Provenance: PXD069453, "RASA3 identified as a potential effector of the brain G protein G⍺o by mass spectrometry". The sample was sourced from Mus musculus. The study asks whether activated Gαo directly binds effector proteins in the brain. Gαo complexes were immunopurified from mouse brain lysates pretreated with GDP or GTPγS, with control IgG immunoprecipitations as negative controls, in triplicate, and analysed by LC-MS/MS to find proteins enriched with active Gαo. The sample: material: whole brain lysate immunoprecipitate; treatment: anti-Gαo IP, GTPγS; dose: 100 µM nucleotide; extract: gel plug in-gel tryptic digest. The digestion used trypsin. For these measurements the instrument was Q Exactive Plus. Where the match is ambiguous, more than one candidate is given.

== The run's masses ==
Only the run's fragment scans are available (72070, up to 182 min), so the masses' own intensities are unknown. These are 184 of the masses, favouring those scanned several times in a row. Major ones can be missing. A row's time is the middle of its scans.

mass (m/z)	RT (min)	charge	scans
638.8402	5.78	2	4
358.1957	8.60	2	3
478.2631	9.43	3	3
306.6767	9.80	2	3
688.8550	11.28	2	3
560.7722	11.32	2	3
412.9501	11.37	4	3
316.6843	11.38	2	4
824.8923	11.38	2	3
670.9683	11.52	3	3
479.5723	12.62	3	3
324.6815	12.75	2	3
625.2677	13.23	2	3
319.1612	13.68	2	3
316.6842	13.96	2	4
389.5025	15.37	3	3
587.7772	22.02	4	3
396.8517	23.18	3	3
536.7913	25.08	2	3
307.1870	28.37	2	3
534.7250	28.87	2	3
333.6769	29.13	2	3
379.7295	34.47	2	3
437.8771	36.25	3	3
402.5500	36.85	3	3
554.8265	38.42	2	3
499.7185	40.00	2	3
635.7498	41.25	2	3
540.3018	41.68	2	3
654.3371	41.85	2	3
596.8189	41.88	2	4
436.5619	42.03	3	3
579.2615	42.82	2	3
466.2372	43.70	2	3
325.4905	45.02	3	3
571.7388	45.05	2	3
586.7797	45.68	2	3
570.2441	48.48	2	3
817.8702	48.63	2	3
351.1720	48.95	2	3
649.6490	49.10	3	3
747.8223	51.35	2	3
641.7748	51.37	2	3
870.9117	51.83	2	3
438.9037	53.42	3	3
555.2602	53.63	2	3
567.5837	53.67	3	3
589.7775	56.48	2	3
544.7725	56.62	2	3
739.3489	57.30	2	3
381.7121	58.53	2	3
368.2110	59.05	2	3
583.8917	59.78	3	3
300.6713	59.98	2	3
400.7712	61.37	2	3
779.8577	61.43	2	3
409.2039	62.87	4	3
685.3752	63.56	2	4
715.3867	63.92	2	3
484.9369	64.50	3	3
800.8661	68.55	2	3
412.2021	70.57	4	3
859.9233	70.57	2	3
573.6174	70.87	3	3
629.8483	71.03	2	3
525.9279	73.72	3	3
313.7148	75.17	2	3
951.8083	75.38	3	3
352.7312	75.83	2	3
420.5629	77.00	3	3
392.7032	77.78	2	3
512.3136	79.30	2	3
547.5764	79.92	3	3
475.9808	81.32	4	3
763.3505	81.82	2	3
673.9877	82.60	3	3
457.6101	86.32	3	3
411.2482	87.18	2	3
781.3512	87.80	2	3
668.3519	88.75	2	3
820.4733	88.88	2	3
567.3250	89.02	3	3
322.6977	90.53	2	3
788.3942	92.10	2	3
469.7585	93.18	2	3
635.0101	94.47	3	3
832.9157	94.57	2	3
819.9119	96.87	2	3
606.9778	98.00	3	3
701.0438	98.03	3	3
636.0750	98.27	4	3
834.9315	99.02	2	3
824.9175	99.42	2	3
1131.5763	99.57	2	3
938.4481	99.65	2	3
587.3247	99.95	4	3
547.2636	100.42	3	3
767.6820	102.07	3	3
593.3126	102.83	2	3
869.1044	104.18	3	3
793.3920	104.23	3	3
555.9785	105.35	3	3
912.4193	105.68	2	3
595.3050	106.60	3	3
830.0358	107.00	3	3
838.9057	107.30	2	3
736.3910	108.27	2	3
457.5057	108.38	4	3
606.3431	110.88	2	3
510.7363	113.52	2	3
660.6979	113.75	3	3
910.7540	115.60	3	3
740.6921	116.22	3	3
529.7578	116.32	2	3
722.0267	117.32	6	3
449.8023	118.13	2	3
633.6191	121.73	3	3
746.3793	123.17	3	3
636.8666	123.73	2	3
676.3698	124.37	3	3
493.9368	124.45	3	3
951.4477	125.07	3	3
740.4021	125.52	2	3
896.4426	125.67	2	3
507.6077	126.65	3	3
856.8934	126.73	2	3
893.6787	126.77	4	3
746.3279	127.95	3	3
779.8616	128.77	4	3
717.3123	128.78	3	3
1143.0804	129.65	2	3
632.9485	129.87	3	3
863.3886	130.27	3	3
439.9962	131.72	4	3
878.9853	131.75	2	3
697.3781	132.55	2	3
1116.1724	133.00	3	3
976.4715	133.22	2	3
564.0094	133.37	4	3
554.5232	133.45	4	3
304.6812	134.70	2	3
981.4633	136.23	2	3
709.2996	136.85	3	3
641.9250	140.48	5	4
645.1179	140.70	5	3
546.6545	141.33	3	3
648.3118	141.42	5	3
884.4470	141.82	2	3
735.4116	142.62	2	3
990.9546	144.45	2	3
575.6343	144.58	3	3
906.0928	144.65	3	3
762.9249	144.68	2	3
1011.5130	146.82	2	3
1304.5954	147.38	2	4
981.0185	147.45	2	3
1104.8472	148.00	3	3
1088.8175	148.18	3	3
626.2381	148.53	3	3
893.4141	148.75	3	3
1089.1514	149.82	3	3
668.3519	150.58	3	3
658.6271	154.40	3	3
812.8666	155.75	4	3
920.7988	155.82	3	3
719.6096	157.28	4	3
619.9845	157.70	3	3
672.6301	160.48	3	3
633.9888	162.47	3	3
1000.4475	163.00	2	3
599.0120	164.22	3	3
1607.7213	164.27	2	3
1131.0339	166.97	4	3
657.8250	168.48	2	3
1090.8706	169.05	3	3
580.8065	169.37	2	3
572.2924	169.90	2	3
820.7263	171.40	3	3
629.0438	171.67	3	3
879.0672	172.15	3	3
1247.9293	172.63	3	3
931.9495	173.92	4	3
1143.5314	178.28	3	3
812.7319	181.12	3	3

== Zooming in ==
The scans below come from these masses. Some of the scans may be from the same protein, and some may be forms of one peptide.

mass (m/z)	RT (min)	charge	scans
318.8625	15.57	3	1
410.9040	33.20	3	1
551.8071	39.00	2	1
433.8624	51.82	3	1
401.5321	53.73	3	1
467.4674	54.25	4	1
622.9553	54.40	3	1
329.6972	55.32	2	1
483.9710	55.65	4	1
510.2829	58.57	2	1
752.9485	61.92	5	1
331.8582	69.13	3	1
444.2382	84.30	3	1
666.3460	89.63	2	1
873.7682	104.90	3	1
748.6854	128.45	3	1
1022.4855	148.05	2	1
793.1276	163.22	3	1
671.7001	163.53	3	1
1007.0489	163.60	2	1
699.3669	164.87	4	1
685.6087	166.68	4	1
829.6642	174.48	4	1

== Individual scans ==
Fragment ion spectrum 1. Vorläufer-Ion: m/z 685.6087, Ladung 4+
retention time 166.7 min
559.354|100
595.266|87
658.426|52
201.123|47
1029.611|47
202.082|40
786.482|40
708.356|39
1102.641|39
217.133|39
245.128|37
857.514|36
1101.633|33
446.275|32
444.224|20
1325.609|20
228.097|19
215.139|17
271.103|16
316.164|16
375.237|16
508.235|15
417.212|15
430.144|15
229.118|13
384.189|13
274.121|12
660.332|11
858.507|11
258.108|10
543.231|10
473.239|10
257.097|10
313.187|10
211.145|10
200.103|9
Proposed peptide: NSSIASDIHGDDLIVTPFAQVLASLR
Estimated confidence: 90%
Protein: 3',5'-cyclic-AMP phosphodiesterase 4D (Pde4d, Q01063)
Ion assignments:
559.354,y5
658.426,y6
201.123,internal-SI
202.082,b2
786.482,y7
1102.641,y10 M+1
217.133,internal-PF-CO
245.128,internal-PF
857.514,y8
1101.633,y10
446.275,y4
444.224,internal-PFAQ
1325.609,b13
271.103,b3-H2O
316.164,internal-PFA
375.237,y3
417.212,internal-TPFA
229.118,internal-DI
384.189,b4-H2O
543.231,b6-NH3
473.239,b5
200.103,internal-AQ

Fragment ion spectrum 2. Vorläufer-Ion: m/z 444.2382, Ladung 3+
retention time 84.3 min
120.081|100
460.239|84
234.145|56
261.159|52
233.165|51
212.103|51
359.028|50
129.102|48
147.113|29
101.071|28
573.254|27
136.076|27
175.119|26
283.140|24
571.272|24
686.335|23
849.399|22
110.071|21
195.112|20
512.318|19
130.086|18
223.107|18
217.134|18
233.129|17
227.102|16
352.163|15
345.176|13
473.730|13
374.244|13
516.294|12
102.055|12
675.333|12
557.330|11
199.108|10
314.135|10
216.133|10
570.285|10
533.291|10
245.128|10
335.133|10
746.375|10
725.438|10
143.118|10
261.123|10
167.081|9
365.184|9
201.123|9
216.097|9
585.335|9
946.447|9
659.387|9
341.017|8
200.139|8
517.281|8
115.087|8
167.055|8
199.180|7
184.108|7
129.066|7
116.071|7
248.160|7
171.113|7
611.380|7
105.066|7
Proposed peptide: FLIPNASQPESK
Estimated confidence: 99%
Protein: 14-3-3 protein zeta/delta (Ywhaz, P63101)
Ion assignments:
120.081,imm. F
460.239,y4
234.145,y2
261.159,b2
233.165,a2
129.102,y1-H2O
147.113,y1
101.071,imm. Q
283.140,internal-PNA
571.272,y5-NH3
130.086,y1-NH3
345.176,y3-H2O
374.244,b3
102.055,imm. E
675.333,y6
314.135,internal-PES
216.133,y2-H2O
570.285,y5-H2O
746.375,y7
585.335,b5

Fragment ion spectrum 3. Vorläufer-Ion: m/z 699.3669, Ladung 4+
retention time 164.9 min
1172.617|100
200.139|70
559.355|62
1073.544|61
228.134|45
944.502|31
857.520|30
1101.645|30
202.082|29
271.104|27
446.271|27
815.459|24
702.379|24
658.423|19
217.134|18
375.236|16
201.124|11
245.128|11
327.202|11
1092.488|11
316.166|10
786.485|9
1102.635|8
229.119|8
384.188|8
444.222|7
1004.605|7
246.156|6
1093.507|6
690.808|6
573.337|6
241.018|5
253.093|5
Proposed peptide: NSSLPSEQHGDDLIVTPFAQVLASLR
Estimated confidence: 90%
Protein: a variant or close relative of 3',5'-cyclic-AMP phosphodiesterase 4D (Pde4d, Q01063)
Ion assignments:
559.355,y5
857.520,y8
1101.645,y10
202.082,b2
271.104,b3-H2O
446.271,y4
658.423,y6
375.236,y3
316.166,internal-PFA
786.485,y7
384.188,b4-H2O
444.222,internal-PFAQ
1004.605,y9
690.808,b13++

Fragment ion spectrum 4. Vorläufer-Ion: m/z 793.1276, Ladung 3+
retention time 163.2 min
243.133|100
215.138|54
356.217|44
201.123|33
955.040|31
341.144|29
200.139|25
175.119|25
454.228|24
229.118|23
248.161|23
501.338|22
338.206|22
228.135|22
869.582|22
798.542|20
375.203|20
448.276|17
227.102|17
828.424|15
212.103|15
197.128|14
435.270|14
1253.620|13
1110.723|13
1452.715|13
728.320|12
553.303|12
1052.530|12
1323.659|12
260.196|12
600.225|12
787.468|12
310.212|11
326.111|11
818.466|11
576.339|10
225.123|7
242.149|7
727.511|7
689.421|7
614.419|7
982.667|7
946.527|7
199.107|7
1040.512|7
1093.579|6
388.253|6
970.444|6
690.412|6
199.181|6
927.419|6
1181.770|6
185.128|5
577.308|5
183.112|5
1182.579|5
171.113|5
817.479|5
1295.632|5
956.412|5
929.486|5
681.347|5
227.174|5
Proposed peptide: ELILPGSQDDKAGALAALLLQLK
Estimated confidence: 99%
Protein: Pannexin-2 (Panx2, Q6IMP4)
Ion assignments:
243.133,b2
215.138,a2
356.217,b3
955.040,y19++
200.139,internal-KA
501.338,y4
338.206,b3-H2O
869.582,y8
798.542,y7
1110.723,y11
260.196,y2
600.225,internal-PGSQDD
225.123,b2-H2O
242.149,internal-LQ
727.511,y6
614.419,y5
982.667,y9
946.527,y19-NH3++
388.253,y3
199.181,internal-LI-CO
1181.770,y12
185.128,internal-AL
227.174,internal-LI

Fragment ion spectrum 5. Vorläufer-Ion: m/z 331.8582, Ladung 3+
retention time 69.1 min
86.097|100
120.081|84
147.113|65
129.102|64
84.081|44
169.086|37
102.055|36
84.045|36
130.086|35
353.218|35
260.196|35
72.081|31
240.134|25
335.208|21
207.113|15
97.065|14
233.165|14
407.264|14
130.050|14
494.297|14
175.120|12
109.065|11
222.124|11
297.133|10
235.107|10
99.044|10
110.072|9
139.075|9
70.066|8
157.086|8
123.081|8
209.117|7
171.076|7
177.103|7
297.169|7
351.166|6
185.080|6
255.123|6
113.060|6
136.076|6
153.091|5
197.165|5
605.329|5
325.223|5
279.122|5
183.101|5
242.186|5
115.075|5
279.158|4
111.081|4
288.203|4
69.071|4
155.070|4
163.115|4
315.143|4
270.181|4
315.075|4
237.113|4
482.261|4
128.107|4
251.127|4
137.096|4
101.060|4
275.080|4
Proposed peptide: EKLESFIK
Estimated confidence: 99%
Protein: Protein-L-isoaspartate O-methyltransferase domain-containing protein 1 (Pcmtd1, P59913)
Ion assignments:
86.097,imm. L/I
120.081,imm. F
147.113,y1
129.102,y1-H2O
84.081,imm. K-NH3
102.055,a1
84.045,imm. E-H2O
130.086,y1-NH3
353.218,b3-H2O
260.196,y2
240.134,b2-H2O
207.113,internal-SF-CO
407.264,y3
494.297,y4
235.107,internal-SF
605.329,y5-H2O
242.186,y2-H2O
482.261,b4-H2O

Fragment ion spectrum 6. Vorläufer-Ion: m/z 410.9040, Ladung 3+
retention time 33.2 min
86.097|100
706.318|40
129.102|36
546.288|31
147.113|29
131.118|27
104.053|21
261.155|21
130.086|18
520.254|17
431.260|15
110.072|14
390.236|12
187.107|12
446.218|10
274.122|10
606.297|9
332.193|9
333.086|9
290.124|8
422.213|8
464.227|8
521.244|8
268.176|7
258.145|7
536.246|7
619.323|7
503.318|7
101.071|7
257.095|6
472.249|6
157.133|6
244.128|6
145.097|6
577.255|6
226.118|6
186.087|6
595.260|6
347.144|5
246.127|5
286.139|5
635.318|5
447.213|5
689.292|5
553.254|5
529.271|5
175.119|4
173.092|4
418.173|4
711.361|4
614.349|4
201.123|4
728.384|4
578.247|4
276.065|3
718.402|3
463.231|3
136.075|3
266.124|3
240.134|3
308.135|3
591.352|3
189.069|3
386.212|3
Proposed peptide: KRPMSQISGVK
Estimated confidence: 90%
Protein: 3',5'-cyclic-AMP phosphodiesterase 4D (Pde4d, Q01063)
Ion assignments:
86.097,imm. L/I
129.102,y1-H2O
147.113,y1
104.053,imm. M
130.086,y1-NH3
390.236,y4
187.107,y4-NH3++
268.176,b2-NH3
258.145,internal-ISG
503.318,y5
101.071,imm. Q
244.128,internal-SGV
226.118,internal-SGV-H2O
711.361,b6-NH3
614.349,y6-NH3
728.384,b6
718.402,y7
240.134,internal-ISG-H2O

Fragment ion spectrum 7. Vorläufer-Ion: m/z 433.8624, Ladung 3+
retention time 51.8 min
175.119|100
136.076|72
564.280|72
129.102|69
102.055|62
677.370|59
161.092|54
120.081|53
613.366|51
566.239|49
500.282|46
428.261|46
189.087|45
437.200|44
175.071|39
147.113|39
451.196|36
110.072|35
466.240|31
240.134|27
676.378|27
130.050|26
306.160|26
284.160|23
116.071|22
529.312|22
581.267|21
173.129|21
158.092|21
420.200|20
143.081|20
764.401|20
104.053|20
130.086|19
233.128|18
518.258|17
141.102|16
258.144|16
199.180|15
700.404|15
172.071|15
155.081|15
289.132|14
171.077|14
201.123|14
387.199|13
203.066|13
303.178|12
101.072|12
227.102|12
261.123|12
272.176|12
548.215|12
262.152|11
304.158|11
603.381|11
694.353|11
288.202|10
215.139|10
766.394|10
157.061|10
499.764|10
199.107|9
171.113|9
Proposed peptide: KEPYSEEMMR
Estimated confidence: 99%
Protein: Tight junction protein 1 (Tjp1, P39447)
Ion assignments:
175.119,y1
136.076,imm. Y
102.055,imm. E
566.239,y4
437.200,y3
240.134,b2-H2O
306.160,y2
158.092,y1-NH3
104.053,imm. M
518.258,b4
258.144,b2
289.132,y2-NH3

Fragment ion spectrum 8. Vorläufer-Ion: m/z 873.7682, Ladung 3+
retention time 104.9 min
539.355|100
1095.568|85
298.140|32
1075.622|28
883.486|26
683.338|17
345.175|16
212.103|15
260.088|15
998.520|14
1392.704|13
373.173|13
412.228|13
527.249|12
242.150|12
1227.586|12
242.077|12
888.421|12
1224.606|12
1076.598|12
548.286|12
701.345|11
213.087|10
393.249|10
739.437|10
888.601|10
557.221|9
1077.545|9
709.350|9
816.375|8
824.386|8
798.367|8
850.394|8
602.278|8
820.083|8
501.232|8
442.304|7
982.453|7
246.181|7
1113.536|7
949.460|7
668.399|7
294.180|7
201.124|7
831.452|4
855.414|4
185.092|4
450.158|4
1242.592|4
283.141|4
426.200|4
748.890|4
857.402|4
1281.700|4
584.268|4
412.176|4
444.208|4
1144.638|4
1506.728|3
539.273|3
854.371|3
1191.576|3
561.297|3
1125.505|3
Proposed peptide: DSGIQTVDPSINPAEPDGSAEPPVVK
Estimated confidence: 99%
Protein: Pannexin-2 (Panx2, Q6IMP4)
Ion assignments:
539.355,y5
1095.568,y11
298.140,internal-PAE
883.486,y9
683.338,b7-H2O
345.175,a4
212.103,internal-NP
260.088,b3
998.520,y10
1392.704,y14
373.173,b4
242.150,internal-IQ
1227.586,b12
242.077,b3-H2O
1224.606,y12
548.286,y11++
701.345,b7
213.087,internal-DP
393.249,internal-PPVV
739.437,y7
557.221,internal-PDGSAE
1077.545,y11-H2O
816.375,b8
798.367,b8-H2O
602.278,b6
501.232,b5
442.304,y4
982.453,b10-H2O
246.181,y2
1113.536,b11
668.399,y6
294.180,internal-PPV
201.124,internal-TV
185.092,internal-PS
283.141,internal-NPA
584.268,b6-H2O
444.208,internal-QTVD
1506.728,y15

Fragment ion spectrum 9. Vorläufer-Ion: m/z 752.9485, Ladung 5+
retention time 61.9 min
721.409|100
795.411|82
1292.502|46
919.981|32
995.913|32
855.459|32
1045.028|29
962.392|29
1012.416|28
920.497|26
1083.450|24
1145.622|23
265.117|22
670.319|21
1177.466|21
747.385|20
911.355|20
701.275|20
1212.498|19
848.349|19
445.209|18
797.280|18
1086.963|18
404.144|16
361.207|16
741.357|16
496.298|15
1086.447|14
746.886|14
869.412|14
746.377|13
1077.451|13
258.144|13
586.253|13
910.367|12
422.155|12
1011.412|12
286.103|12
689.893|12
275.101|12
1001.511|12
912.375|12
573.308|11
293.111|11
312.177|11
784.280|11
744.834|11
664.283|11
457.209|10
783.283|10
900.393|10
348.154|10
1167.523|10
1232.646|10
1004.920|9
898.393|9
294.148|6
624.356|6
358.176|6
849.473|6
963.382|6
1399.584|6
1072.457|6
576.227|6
Proposed peptide: SSEPVREDSSGMHHENQTYPPYSPQAQPQAIHR
Estimated confidence: 90%
Protein: Tight junction protein 1 (Tjp1, P39447)
Ion assignments:
721.409,y6
795.411,y14++
995.913,b18-H2O++
920.497,y8
1145.622,y10
670.319,internal-PPYSPQ
747.385,y13++ M+1
445.209,internal-PPYS
361.207,y6++
496.298,y4
1086.447,b19++
746.886,y13++
1077.451,b19-H2O++
286.103,b3-H2O
573.308,y10++
312.177,y2
900.393,b8
348.154,internal-PYS
1232.646,y11
1004.920,b18++
624.356,y5
358.176,internal-YPP
849.473,y7
1399.584,b13

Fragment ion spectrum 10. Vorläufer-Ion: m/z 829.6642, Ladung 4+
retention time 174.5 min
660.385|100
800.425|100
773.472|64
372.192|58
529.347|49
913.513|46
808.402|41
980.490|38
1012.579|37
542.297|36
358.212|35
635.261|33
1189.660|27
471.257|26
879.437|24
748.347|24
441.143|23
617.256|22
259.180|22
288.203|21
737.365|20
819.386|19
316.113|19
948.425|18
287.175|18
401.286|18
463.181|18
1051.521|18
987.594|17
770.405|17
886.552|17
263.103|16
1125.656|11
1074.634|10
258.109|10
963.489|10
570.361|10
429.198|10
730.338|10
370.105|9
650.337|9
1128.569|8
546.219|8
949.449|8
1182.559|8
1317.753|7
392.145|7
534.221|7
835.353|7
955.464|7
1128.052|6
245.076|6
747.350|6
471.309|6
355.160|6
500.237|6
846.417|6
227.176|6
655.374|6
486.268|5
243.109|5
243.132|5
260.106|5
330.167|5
Proposed peptide: TAFDEAIAELDTLNEDSYKDSTLIMQLLR
Estimated confidence: 99%
Protein: 14-3-3 protein theta (Ywhaq, P68254)
Ion assignments:
660.385,y5
773.472,y6
529.347,y4
635.261,b6
1189.660,y10
748.347,b7
617.256,b6-H2O
288.203,y2
819.386,b8
316.113,internal-DEA
948.425,b9
401.286,y3
463.181,internal-AFDE
987.594,y8
886.552,y7
1074.634,y9
963.489,y16++
429.198,internal-DEAI
730.338,b7-H2O
546.219,b5-H2O
1317.753,y11
392.145,internal-FDE
1128.052,y19++
330.167,internal-LDT

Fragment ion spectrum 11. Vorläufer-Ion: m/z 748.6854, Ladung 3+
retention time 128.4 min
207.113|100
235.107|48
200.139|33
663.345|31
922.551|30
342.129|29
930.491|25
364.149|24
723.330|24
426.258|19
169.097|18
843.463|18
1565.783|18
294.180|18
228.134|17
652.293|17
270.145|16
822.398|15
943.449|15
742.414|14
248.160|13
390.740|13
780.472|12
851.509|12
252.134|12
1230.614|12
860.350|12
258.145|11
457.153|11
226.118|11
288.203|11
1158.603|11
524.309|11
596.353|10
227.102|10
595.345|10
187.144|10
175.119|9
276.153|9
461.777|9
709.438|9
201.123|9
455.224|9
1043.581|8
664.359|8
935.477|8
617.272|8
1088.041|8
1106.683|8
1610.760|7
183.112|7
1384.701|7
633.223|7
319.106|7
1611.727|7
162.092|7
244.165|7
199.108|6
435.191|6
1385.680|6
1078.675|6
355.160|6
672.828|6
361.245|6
Proposed peptide: NISC(cam)AAQDPEDLSTFAYITK
Estimated confidence: 99%
Protein: Ankyrin repeat and sterile alpha motif domain-containing protein 1B (Anks1b, Q8BIZ1)
Ion assignments:
200.139,a2
342.129,internal-DPE
930.491,y8
843.463,y7
228.134,b2
742.414,y6
248.160,y2
860.350,b8
457.153,internal-DPED
1158.603,y10
524.309,y4
595.345,y5
1043.581,y9
617.272,b6
1610.760,y14-NH3
1384.701,y12
319.106,internal-SC(cam)A
361.245,y3
Probable co-eluting peptide: SFEAPATINSASLHPEKEFLVAGGEDFK, charge 4, m/z 748.62; its peaks: b2 235.107, y2 294.180, b3 364.149, b4 435.191, y6 652.293, y7 723.330, y8 822.398, y14 1565.783

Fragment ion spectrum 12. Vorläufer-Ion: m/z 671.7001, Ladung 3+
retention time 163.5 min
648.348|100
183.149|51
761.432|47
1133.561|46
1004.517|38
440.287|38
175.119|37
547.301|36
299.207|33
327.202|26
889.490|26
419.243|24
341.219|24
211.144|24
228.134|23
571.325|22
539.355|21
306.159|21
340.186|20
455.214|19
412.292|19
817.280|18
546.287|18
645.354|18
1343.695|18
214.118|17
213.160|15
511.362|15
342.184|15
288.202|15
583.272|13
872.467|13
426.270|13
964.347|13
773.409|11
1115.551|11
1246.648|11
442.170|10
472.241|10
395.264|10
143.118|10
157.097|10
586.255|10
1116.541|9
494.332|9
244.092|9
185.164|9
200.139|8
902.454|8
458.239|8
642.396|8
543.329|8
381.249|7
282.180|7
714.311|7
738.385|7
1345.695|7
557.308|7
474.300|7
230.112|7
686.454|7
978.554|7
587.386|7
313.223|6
Proposed peptide: VGGILVMPIEDQLTQIMR
Estimated confidence: 99%
Protein: Protein-L-isoaspartate O-methyltransferase domain-containing protein 1 (Pcmtd1, P59913)
Ion assignments:
648.348,y5
183.149,internal-PI-CO
761.432,y6
1133.561,y9
1004.517,y8
440.287,b5
175.119,y1
547.301,y4
299.207,a4
327.202,b4
889.490,y7
419.243,y3
341.219,internal-GGIL
211.144,internal-PI
228.134,internal-GGI
539.355,b6
306.159,y2
340.186,internal-PIE
455.214,internal-PIED
412.292,a5
1343.695,y11
214.118,b3
213.160,internal-LV
511.362,a6
342.184,internal-MPI
583.272,internal-PIEDQ
872.467,y7-NH3
1115.551,y9-H2O
1246.648,y10
157.097,b2
1116.541,y9-NH3
244.092,internal-DQ
185.164,internal-LV-CO
230.112,internal-TQ

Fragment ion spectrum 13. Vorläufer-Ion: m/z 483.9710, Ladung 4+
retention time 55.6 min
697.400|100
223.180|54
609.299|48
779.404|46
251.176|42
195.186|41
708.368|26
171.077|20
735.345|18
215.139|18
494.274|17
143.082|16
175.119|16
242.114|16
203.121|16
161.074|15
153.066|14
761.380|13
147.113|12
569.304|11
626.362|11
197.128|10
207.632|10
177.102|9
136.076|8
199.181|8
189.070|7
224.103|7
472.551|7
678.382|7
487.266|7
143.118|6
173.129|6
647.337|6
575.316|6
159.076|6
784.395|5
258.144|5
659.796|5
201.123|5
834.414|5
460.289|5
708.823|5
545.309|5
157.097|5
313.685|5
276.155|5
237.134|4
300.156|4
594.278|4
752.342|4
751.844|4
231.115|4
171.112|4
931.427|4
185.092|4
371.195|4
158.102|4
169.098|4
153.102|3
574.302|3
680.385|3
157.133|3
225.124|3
Proposed peptide: GMEISPMC(cam)DKHNASVEK
Estimated confidence: 90%
Protein: 3',5'-cyclic-AMP phosphodiesterase 4D (Pde4d, Q01063)
Ion assignments:
161.074,a2
147.113,y1
189.070,b2
472.551,y12+++
647.337,y6
784.395,y7
258.144,y2-H2O
659.796,y11++
276.155,y2
594.278,y10++
752.342,y13++ M+1
751.844,y13++

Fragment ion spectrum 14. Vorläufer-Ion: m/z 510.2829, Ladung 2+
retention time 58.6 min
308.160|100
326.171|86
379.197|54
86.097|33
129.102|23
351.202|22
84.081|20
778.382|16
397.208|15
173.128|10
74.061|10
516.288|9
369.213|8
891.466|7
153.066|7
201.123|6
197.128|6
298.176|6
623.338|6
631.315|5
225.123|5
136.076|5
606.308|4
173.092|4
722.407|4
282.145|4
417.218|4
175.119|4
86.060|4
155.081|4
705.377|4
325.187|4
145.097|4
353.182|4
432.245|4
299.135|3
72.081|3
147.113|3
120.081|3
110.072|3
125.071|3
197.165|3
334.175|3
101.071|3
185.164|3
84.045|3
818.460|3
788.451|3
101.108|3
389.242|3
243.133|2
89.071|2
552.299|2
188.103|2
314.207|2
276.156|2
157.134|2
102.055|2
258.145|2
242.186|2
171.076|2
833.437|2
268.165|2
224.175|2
Proposed peptide: KIMQDKEK
Estimated confidence: 90%
Protein: Uncharacterized protein C1orf198 homolog (Q8C3W1)
Ion assignments:
86.097,imm. L/I
129.102,y1-H2O
84.081,imm. K-NH3
778.382,y6
891.466,y7
147.113,y1
101.071,imm. Q
84.045,imm. E-H2O
101.108,a1
276.156,y2
102.055,imm. E
258.145,y2-H2O
242.186,b2
224.175,b2-H2O

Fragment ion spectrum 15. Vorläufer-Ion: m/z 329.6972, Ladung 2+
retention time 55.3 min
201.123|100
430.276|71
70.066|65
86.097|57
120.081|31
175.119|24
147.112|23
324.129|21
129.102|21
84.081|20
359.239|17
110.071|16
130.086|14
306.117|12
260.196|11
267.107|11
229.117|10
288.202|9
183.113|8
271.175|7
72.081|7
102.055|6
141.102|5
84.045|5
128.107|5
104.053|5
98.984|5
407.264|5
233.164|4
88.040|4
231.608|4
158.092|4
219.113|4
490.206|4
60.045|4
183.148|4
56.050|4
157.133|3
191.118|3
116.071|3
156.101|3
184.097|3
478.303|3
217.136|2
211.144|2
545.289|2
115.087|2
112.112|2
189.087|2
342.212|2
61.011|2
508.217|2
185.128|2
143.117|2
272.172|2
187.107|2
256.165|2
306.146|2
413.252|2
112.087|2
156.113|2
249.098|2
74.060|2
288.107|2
Proposed peptide: no reliable match

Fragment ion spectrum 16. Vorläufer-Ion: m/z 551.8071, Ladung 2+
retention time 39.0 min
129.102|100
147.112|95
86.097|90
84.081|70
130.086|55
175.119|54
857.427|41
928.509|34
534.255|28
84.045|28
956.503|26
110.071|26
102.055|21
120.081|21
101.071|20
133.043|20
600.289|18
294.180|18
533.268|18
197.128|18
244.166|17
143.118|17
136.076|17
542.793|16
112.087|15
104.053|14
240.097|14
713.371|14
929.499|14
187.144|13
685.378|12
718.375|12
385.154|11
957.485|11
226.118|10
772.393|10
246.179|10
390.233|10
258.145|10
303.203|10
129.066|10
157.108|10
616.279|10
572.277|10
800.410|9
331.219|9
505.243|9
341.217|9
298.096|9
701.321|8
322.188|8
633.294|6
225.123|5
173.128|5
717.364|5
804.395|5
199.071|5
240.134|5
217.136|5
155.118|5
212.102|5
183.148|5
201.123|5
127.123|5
Relative to scan 6, the neutral mass is about 128.09 Da lighter. Recurring here: that scan's y1 and y4. Moved by the same mass: scan 6's b6 to 600.289 (b5 here).
Proposed peptide: RPMSQISGVK
Estimated confidence: 99%
Protein: 3',5'-cyclic-AMP phosphodiesterase 4D (Pde4d, Q01063)
Ion assignments:
129.102,y1-H2O
147.112,y1
86.097,imm. L/I
84.081,imm. K-NH3
130.086,y1-NH3
857.427,b8
928.509,y9-H2O
84.045,imm. Q-NH3
956.503,b9
101.071,imm. Q
600.289,b5
542.793,prec-H2O++
112.087,imm. R-NH3
104.053,imm. M
713.371,b6
685.378,a6
246.179,y2
390.233,y4
258.145,internal-ISG
303.203,y3
800.410,b7
240.134,internal-ISG-H2O

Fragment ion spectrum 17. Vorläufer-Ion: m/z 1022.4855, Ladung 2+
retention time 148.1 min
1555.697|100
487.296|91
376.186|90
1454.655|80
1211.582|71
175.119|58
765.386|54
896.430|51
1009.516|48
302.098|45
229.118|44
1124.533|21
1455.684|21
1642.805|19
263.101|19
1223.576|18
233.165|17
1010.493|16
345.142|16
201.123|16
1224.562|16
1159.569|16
Proposed peptide: LDFITNESDLMYDNVVR
Estimated confidence: 99%
Protein: Pannexin-2 (Panx2, Q6IMP4)
Ion assignments:
1555.697,y13
487.296,y4
376.186,b3
1454.655,y12
1211.582,y10
175.119,y1
765.386,y6
896.430,y7
1009.516,y8
229.118,b2
1124.533,y9
263.101,internal-DF
345.142,internal-TNE
201.123,a2

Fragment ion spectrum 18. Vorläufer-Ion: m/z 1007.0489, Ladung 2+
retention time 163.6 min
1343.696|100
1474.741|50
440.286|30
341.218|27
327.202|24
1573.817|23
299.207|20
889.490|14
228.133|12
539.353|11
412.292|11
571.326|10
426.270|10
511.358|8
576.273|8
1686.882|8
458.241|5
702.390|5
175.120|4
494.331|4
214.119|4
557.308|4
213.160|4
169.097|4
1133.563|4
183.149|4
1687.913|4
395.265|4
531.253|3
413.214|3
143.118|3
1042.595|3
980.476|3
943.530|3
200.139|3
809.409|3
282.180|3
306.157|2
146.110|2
The same neutral mass as scan 12, in a different charge state and at about the same time. Shared peaks include scan 12's b4, b5, b6, y1, y2, y7, y9 and y11.
Proposed peptide: VGGILVMPIEDQLTQIMR
Estimated confidence: 99%
Protein: Protein-L-isoaspartate O-methyltransferase domain-containing protein 1 (Pcmtd1, P59913)
Ion assignments:
1343.696,y11
1474.741,y12
440.286,b5
341.218,internal-GGIL
327.202,b4
1573.817,y13
299.207,a4
889.490,y7
228.133,internal-GGI
539.353,b6
412.292,a5
511.358,a6
1686.882,y14
175.120,y1
214.119,b3
213.160,internal-LV
1133.563,y9
306.157,y2

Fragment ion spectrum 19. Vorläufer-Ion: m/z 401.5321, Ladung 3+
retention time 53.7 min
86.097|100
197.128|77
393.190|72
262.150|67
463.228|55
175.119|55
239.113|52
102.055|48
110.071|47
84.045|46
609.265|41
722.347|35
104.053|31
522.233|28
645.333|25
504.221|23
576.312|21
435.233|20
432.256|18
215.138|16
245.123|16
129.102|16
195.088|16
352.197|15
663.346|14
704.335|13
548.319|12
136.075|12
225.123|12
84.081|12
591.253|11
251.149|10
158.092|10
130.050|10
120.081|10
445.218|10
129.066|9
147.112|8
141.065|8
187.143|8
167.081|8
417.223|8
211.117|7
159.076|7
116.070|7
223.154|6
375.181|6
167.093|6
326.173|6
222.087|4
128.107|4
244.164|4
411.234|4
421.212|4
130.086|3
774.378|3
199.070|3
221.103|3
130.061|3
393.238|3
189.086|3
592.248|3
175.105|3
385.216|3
Proposed peptide: ELTHLSEMSR
Estimated confidence: 99%
Protein: 3',5'-cyclic-AMP phosphodiesterase 4D (Pde4d, Q01063) (or a close relative)
Ion assignments:
86.097,imm. L/I
393.190,y3
262.150,y2
463.228,b4-H2O
175.119,y1
239.113,internal-TH
102.055,a1
110.071,imm. H
84.045,imm. E-H2O
609.265,y5
722.347,y6
104.053,imm. M
522.233,y4
504.221,y4-H2O
576.312,b5-H2O
215.138,a2
245.123,y2-NH3
352.197,internal-LTH
663.346,b6-H2O
704.335,y6-H2O
225.123,b2-H2O
591.253,y5-H2O
251.149,internal-HL
158.092,y1-NH3
211.117,internal-TH-CO
223.154,internal-HL-CO
375.181,y3-H2O
326.173,b3-H2O
221.103,internal-TH-H2O

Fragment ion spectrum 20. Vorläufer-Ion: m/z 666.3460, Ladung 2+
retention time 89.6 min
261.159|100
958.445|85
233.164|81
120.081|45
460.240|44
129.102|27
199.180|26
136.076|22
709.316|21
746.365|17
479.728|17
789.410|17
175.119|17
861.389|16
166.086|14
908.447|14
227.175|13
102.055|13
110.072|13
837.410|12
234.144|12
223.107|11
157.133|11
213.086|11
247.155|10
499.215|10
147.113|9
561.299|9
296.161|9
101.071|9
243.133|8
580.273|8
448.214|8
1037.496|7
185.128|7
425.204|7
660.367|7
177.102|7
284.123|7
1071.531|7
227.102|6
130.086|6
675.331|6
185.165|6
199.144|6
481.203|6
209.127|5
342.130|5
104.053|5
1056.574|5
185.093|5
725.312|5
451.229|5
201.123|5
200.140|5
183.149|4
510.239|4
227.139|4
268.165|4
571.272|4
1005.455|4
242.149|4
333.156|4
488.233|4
Compared with scan 2, this peptide measures about 0.98 Da heavier. Shared peaks include that scan's b2, y1, y2, y4, y6 and y7.
Proposed peptide: FLIPN(deam)ASQPESK
Estimated confidence: 99%
Protein: 14-3-3 protein zeta/delta (Ywhaz, P63101)
Ion assignments:
261.159,b2
958.445,y9
233.164,a2
120.081,imm. F
460.240,y4
129.102,y1-H2O
199.180,internal-LI-CO
746.365,y7
479.728,y9++
861.389,y8
227.175,internal-LI
102.055,imm. E
234.144,y2
213.086,internal-PN(deam)
499.215,internal-PN(deam)ASQ
147.113,y1
101.071,imm. Q
284.123,internal-PN(deam)A
1071.531,y10
227.102,internal-PE
130.086,y1-NH3
675.331,y6
185.093,internal-PN(deam)-CO
571.272,y5-NH3

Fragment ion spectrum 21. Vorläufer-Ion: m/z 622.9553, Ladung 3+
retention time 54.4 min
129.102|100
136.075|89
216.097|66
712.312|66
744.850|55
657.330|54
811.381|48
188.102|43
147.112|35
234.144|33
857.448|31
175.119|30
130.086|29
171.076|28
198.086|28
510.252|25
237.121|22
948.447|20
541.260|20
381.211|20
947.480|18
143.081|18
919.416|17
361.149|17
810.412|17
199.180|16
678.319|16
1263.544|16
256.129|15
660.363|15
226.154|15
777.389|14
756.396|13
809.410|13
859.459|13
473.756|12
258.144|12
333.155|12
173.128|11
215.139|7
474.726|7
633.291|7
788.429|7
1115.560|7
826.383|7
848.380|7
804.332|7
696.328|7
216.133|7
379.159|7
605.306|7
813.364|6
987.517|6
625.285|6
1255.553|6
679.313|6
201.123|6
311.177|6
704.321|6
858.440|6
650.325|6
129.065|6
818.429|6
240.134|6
Proposed peptide: NTYPKDEAHVSDEFSK
Estimated confidence: 99%
Protein: Reticulon-4 (Rtn4, Q99P72)
Ion assignments:
129.102,y1-H2O
136.075,imm. Y
216.097,b2
712.312,y6
744.850,y13++
811.381,y7
188.102,a2
147.112,y1
234.144,y2
130.086,y1-NH3
198.086,b2-H2O
510.252,y4
948.447,y8
541.260,internal-PKDEA
381.211,y3
919.416,b8
361.149,b3-H2O
678.319,internal-PKDEAH
1263.544,y11
226.154,internal-PK
474.726,y8++
826.383,y14++
848.380,b7
696.328,y12++
216.133,y2-H2O
379.159,b3
625.285,y5
679.313,b12++

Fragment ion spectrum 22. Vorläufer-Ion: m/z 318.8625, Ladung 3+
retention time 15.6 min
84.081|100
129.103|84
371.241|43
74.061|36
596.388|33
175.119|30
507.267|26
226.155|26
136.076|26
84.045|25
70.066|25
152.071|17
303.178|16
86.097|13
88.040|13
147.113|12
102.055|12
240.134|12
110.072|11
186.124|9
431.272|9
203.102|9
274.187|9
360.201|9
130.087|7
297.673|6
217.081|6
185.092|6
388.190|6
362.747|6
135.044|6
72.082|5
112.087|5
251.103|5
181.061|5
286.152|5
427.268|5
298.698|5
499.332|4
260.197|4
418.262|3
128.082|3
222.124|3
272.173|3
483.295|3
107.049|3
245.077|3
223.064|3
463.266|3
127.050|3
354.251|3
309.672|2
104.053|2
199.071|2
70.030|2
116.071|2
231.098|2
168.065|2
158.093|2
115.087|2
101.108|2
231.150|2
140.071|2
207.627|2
Proposed peptide: TEKPKPVR
Estimated confidence: 99%
Protein: Pannexin-2 (Panx2, Q6IMP4)
Ion assignments:
84.081,imm. K-NH3
371.241,y3
74.061,a1
596.388,y5
175.119,y1
84.045,imm. E-H2O
70.066,imm. P
102.055,imm. E
186.124,y3++
203.102,a2
274.187,y2
362.747,y6++
72.082,imm. V
112.087,imm. R-NH3
427.268,y7++
298.698,y5++
499.332,y4
418.262,y7-H2O++
483.295,internal-EKPK
354.251,internal-KPK
231.098,b2
158.093,y1-NH3
101.108,imm. K

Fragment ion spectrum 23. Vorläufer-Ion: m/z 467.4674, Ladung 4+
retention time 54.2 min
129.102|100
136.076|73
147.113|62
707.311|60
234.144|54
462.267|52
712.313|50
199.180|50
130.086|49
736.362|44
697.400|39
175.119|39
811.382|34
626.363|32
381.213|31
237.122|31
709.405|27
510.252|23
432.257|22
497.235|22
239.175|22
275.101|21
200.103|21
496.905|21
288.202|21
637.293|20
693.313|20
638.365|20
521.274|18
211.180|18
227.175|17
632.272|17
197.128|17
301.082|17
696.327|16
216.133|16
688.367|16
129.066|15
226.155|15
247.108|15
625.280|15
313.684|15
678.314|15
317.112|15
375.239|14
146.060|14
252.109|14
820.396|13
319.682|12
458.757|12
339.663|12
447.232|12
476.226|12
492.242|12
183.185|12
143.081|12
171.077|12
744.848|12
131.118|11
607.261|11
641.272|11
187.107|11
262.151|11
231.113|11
Same neutral mass as scan 21, at another charge and at about the same time. The peaks in common include scan 21's y2, y3, y4, y5, y6, y7, y12++ and y13++.
Proposed peptide: NTYPKDEAHVSDEFSK
Estimated confidence: 99%
Protein: Reticulon-4 (Rtn4, Q99P72)
Ion assignments:
129.102,y1-H2O
136.076,imm. Y
147.113,y1
234.144,y2
712.313,y6
130.086,y1-NH3
811.382,y7
381.213,y3
510.252,y4
497.235,y13+++ M+1
496.905,y13+++
632.272,y11++
696.327,y12++
216.133,y2-H2O
625.280,y5
492.242,y4-H2O
744.848,y13++

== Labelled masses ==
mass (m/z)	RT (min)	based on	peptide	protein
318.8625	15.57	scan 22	TEKPKPVR	Panx2
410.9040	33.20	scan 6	KRPMSQISGVK	Pde4d
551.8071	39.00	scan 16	RPMSQISGVK	Pde4d
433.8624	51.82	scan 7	KEPYSEEMMR	Tjp1
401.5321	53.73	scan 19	ELTHLSEMSR	Pde4d (or a close relative)
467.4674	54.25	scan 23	NTYPKDEAHVSDEFSK	Rtn4
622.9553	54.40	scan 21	NTYPKDEAHVSDEFSK	Rtn4
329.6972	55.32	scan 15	unassigned	-
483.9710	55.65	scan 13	GMEISPMC(cam)DKHNASVEK	Pde4d
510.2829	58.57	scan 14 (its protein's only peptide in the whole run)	KIMQDKEK	Uncharacterized protein C1orf198 homolog (Q8C3W1) (rests on one peptide)
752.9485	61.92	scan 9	SSEPVREDSSGMHHENQTYPPYSPQAQPQAIHR	Tjp1
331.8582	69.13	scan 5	EKLESFIK	Pcmtd1
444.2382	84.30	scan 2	FLIPNASQPESK	Ywhaz
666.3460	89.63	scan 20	FLIPN(deam)ASQPESK	Ywhaz
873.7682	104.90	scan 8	DSGIQTVDPSINPAEPDGSAEPPVVK	Panx2
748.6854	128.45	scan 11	NISC(cam)AAQDPEDLSTFAYITK	Anks1b
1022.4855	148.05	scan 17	LDFITNESDLMYDNVVR	Panx2
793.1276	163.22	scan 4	ELILPGSQDDKAGALAALLLQLK	Panx2
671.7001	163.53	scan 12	VGGILVMPIEDQLTQIMR	Pcmtd1
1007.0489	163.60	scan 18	VGGILVMPIEDQLTQIMR	Pcmtd1
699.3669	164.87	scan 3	NSSLPSEQHGDDLIVTPFAQVLASLR	a variant or close relative of Pde4d
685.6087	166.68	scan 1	NSSIASDIHGDDLIVTPFAQVLASLR	Pde4d
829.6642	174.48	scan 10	TAFDEAIAELDTLNEDSYKDSTLIMQLLR	Ywhaq

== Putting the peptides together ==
- Scans 1, 3, 6, 13, 16 and 19: 6 peptides of 3',5'-cyclic-AMP phosphodiesterase 4D (Pde4d, Q01063) or of its close relatives.
- Scans 4, 8, 17 and 22: 4 peptides of Pannexin-2 (Panx2, Q6IMP4). These scans cover residues 23-45, 365-381, 400-425 and 458-465 of its 677 residues.
- Scans 5, 12 and 18: 2 peptides of Protein-L-isoaspartate O-methyltransferase domain-containing protein 1 (Pcmtd1, P59913). These scans cover residues 123-130 and 183-200 of its 357 residues.
- Scans 7 and 9: 2 peptides of Tight junction protein 1 (Tjp1, P39447). These scans cover residues 877-909 and 1005-1014 of its 1745 residues.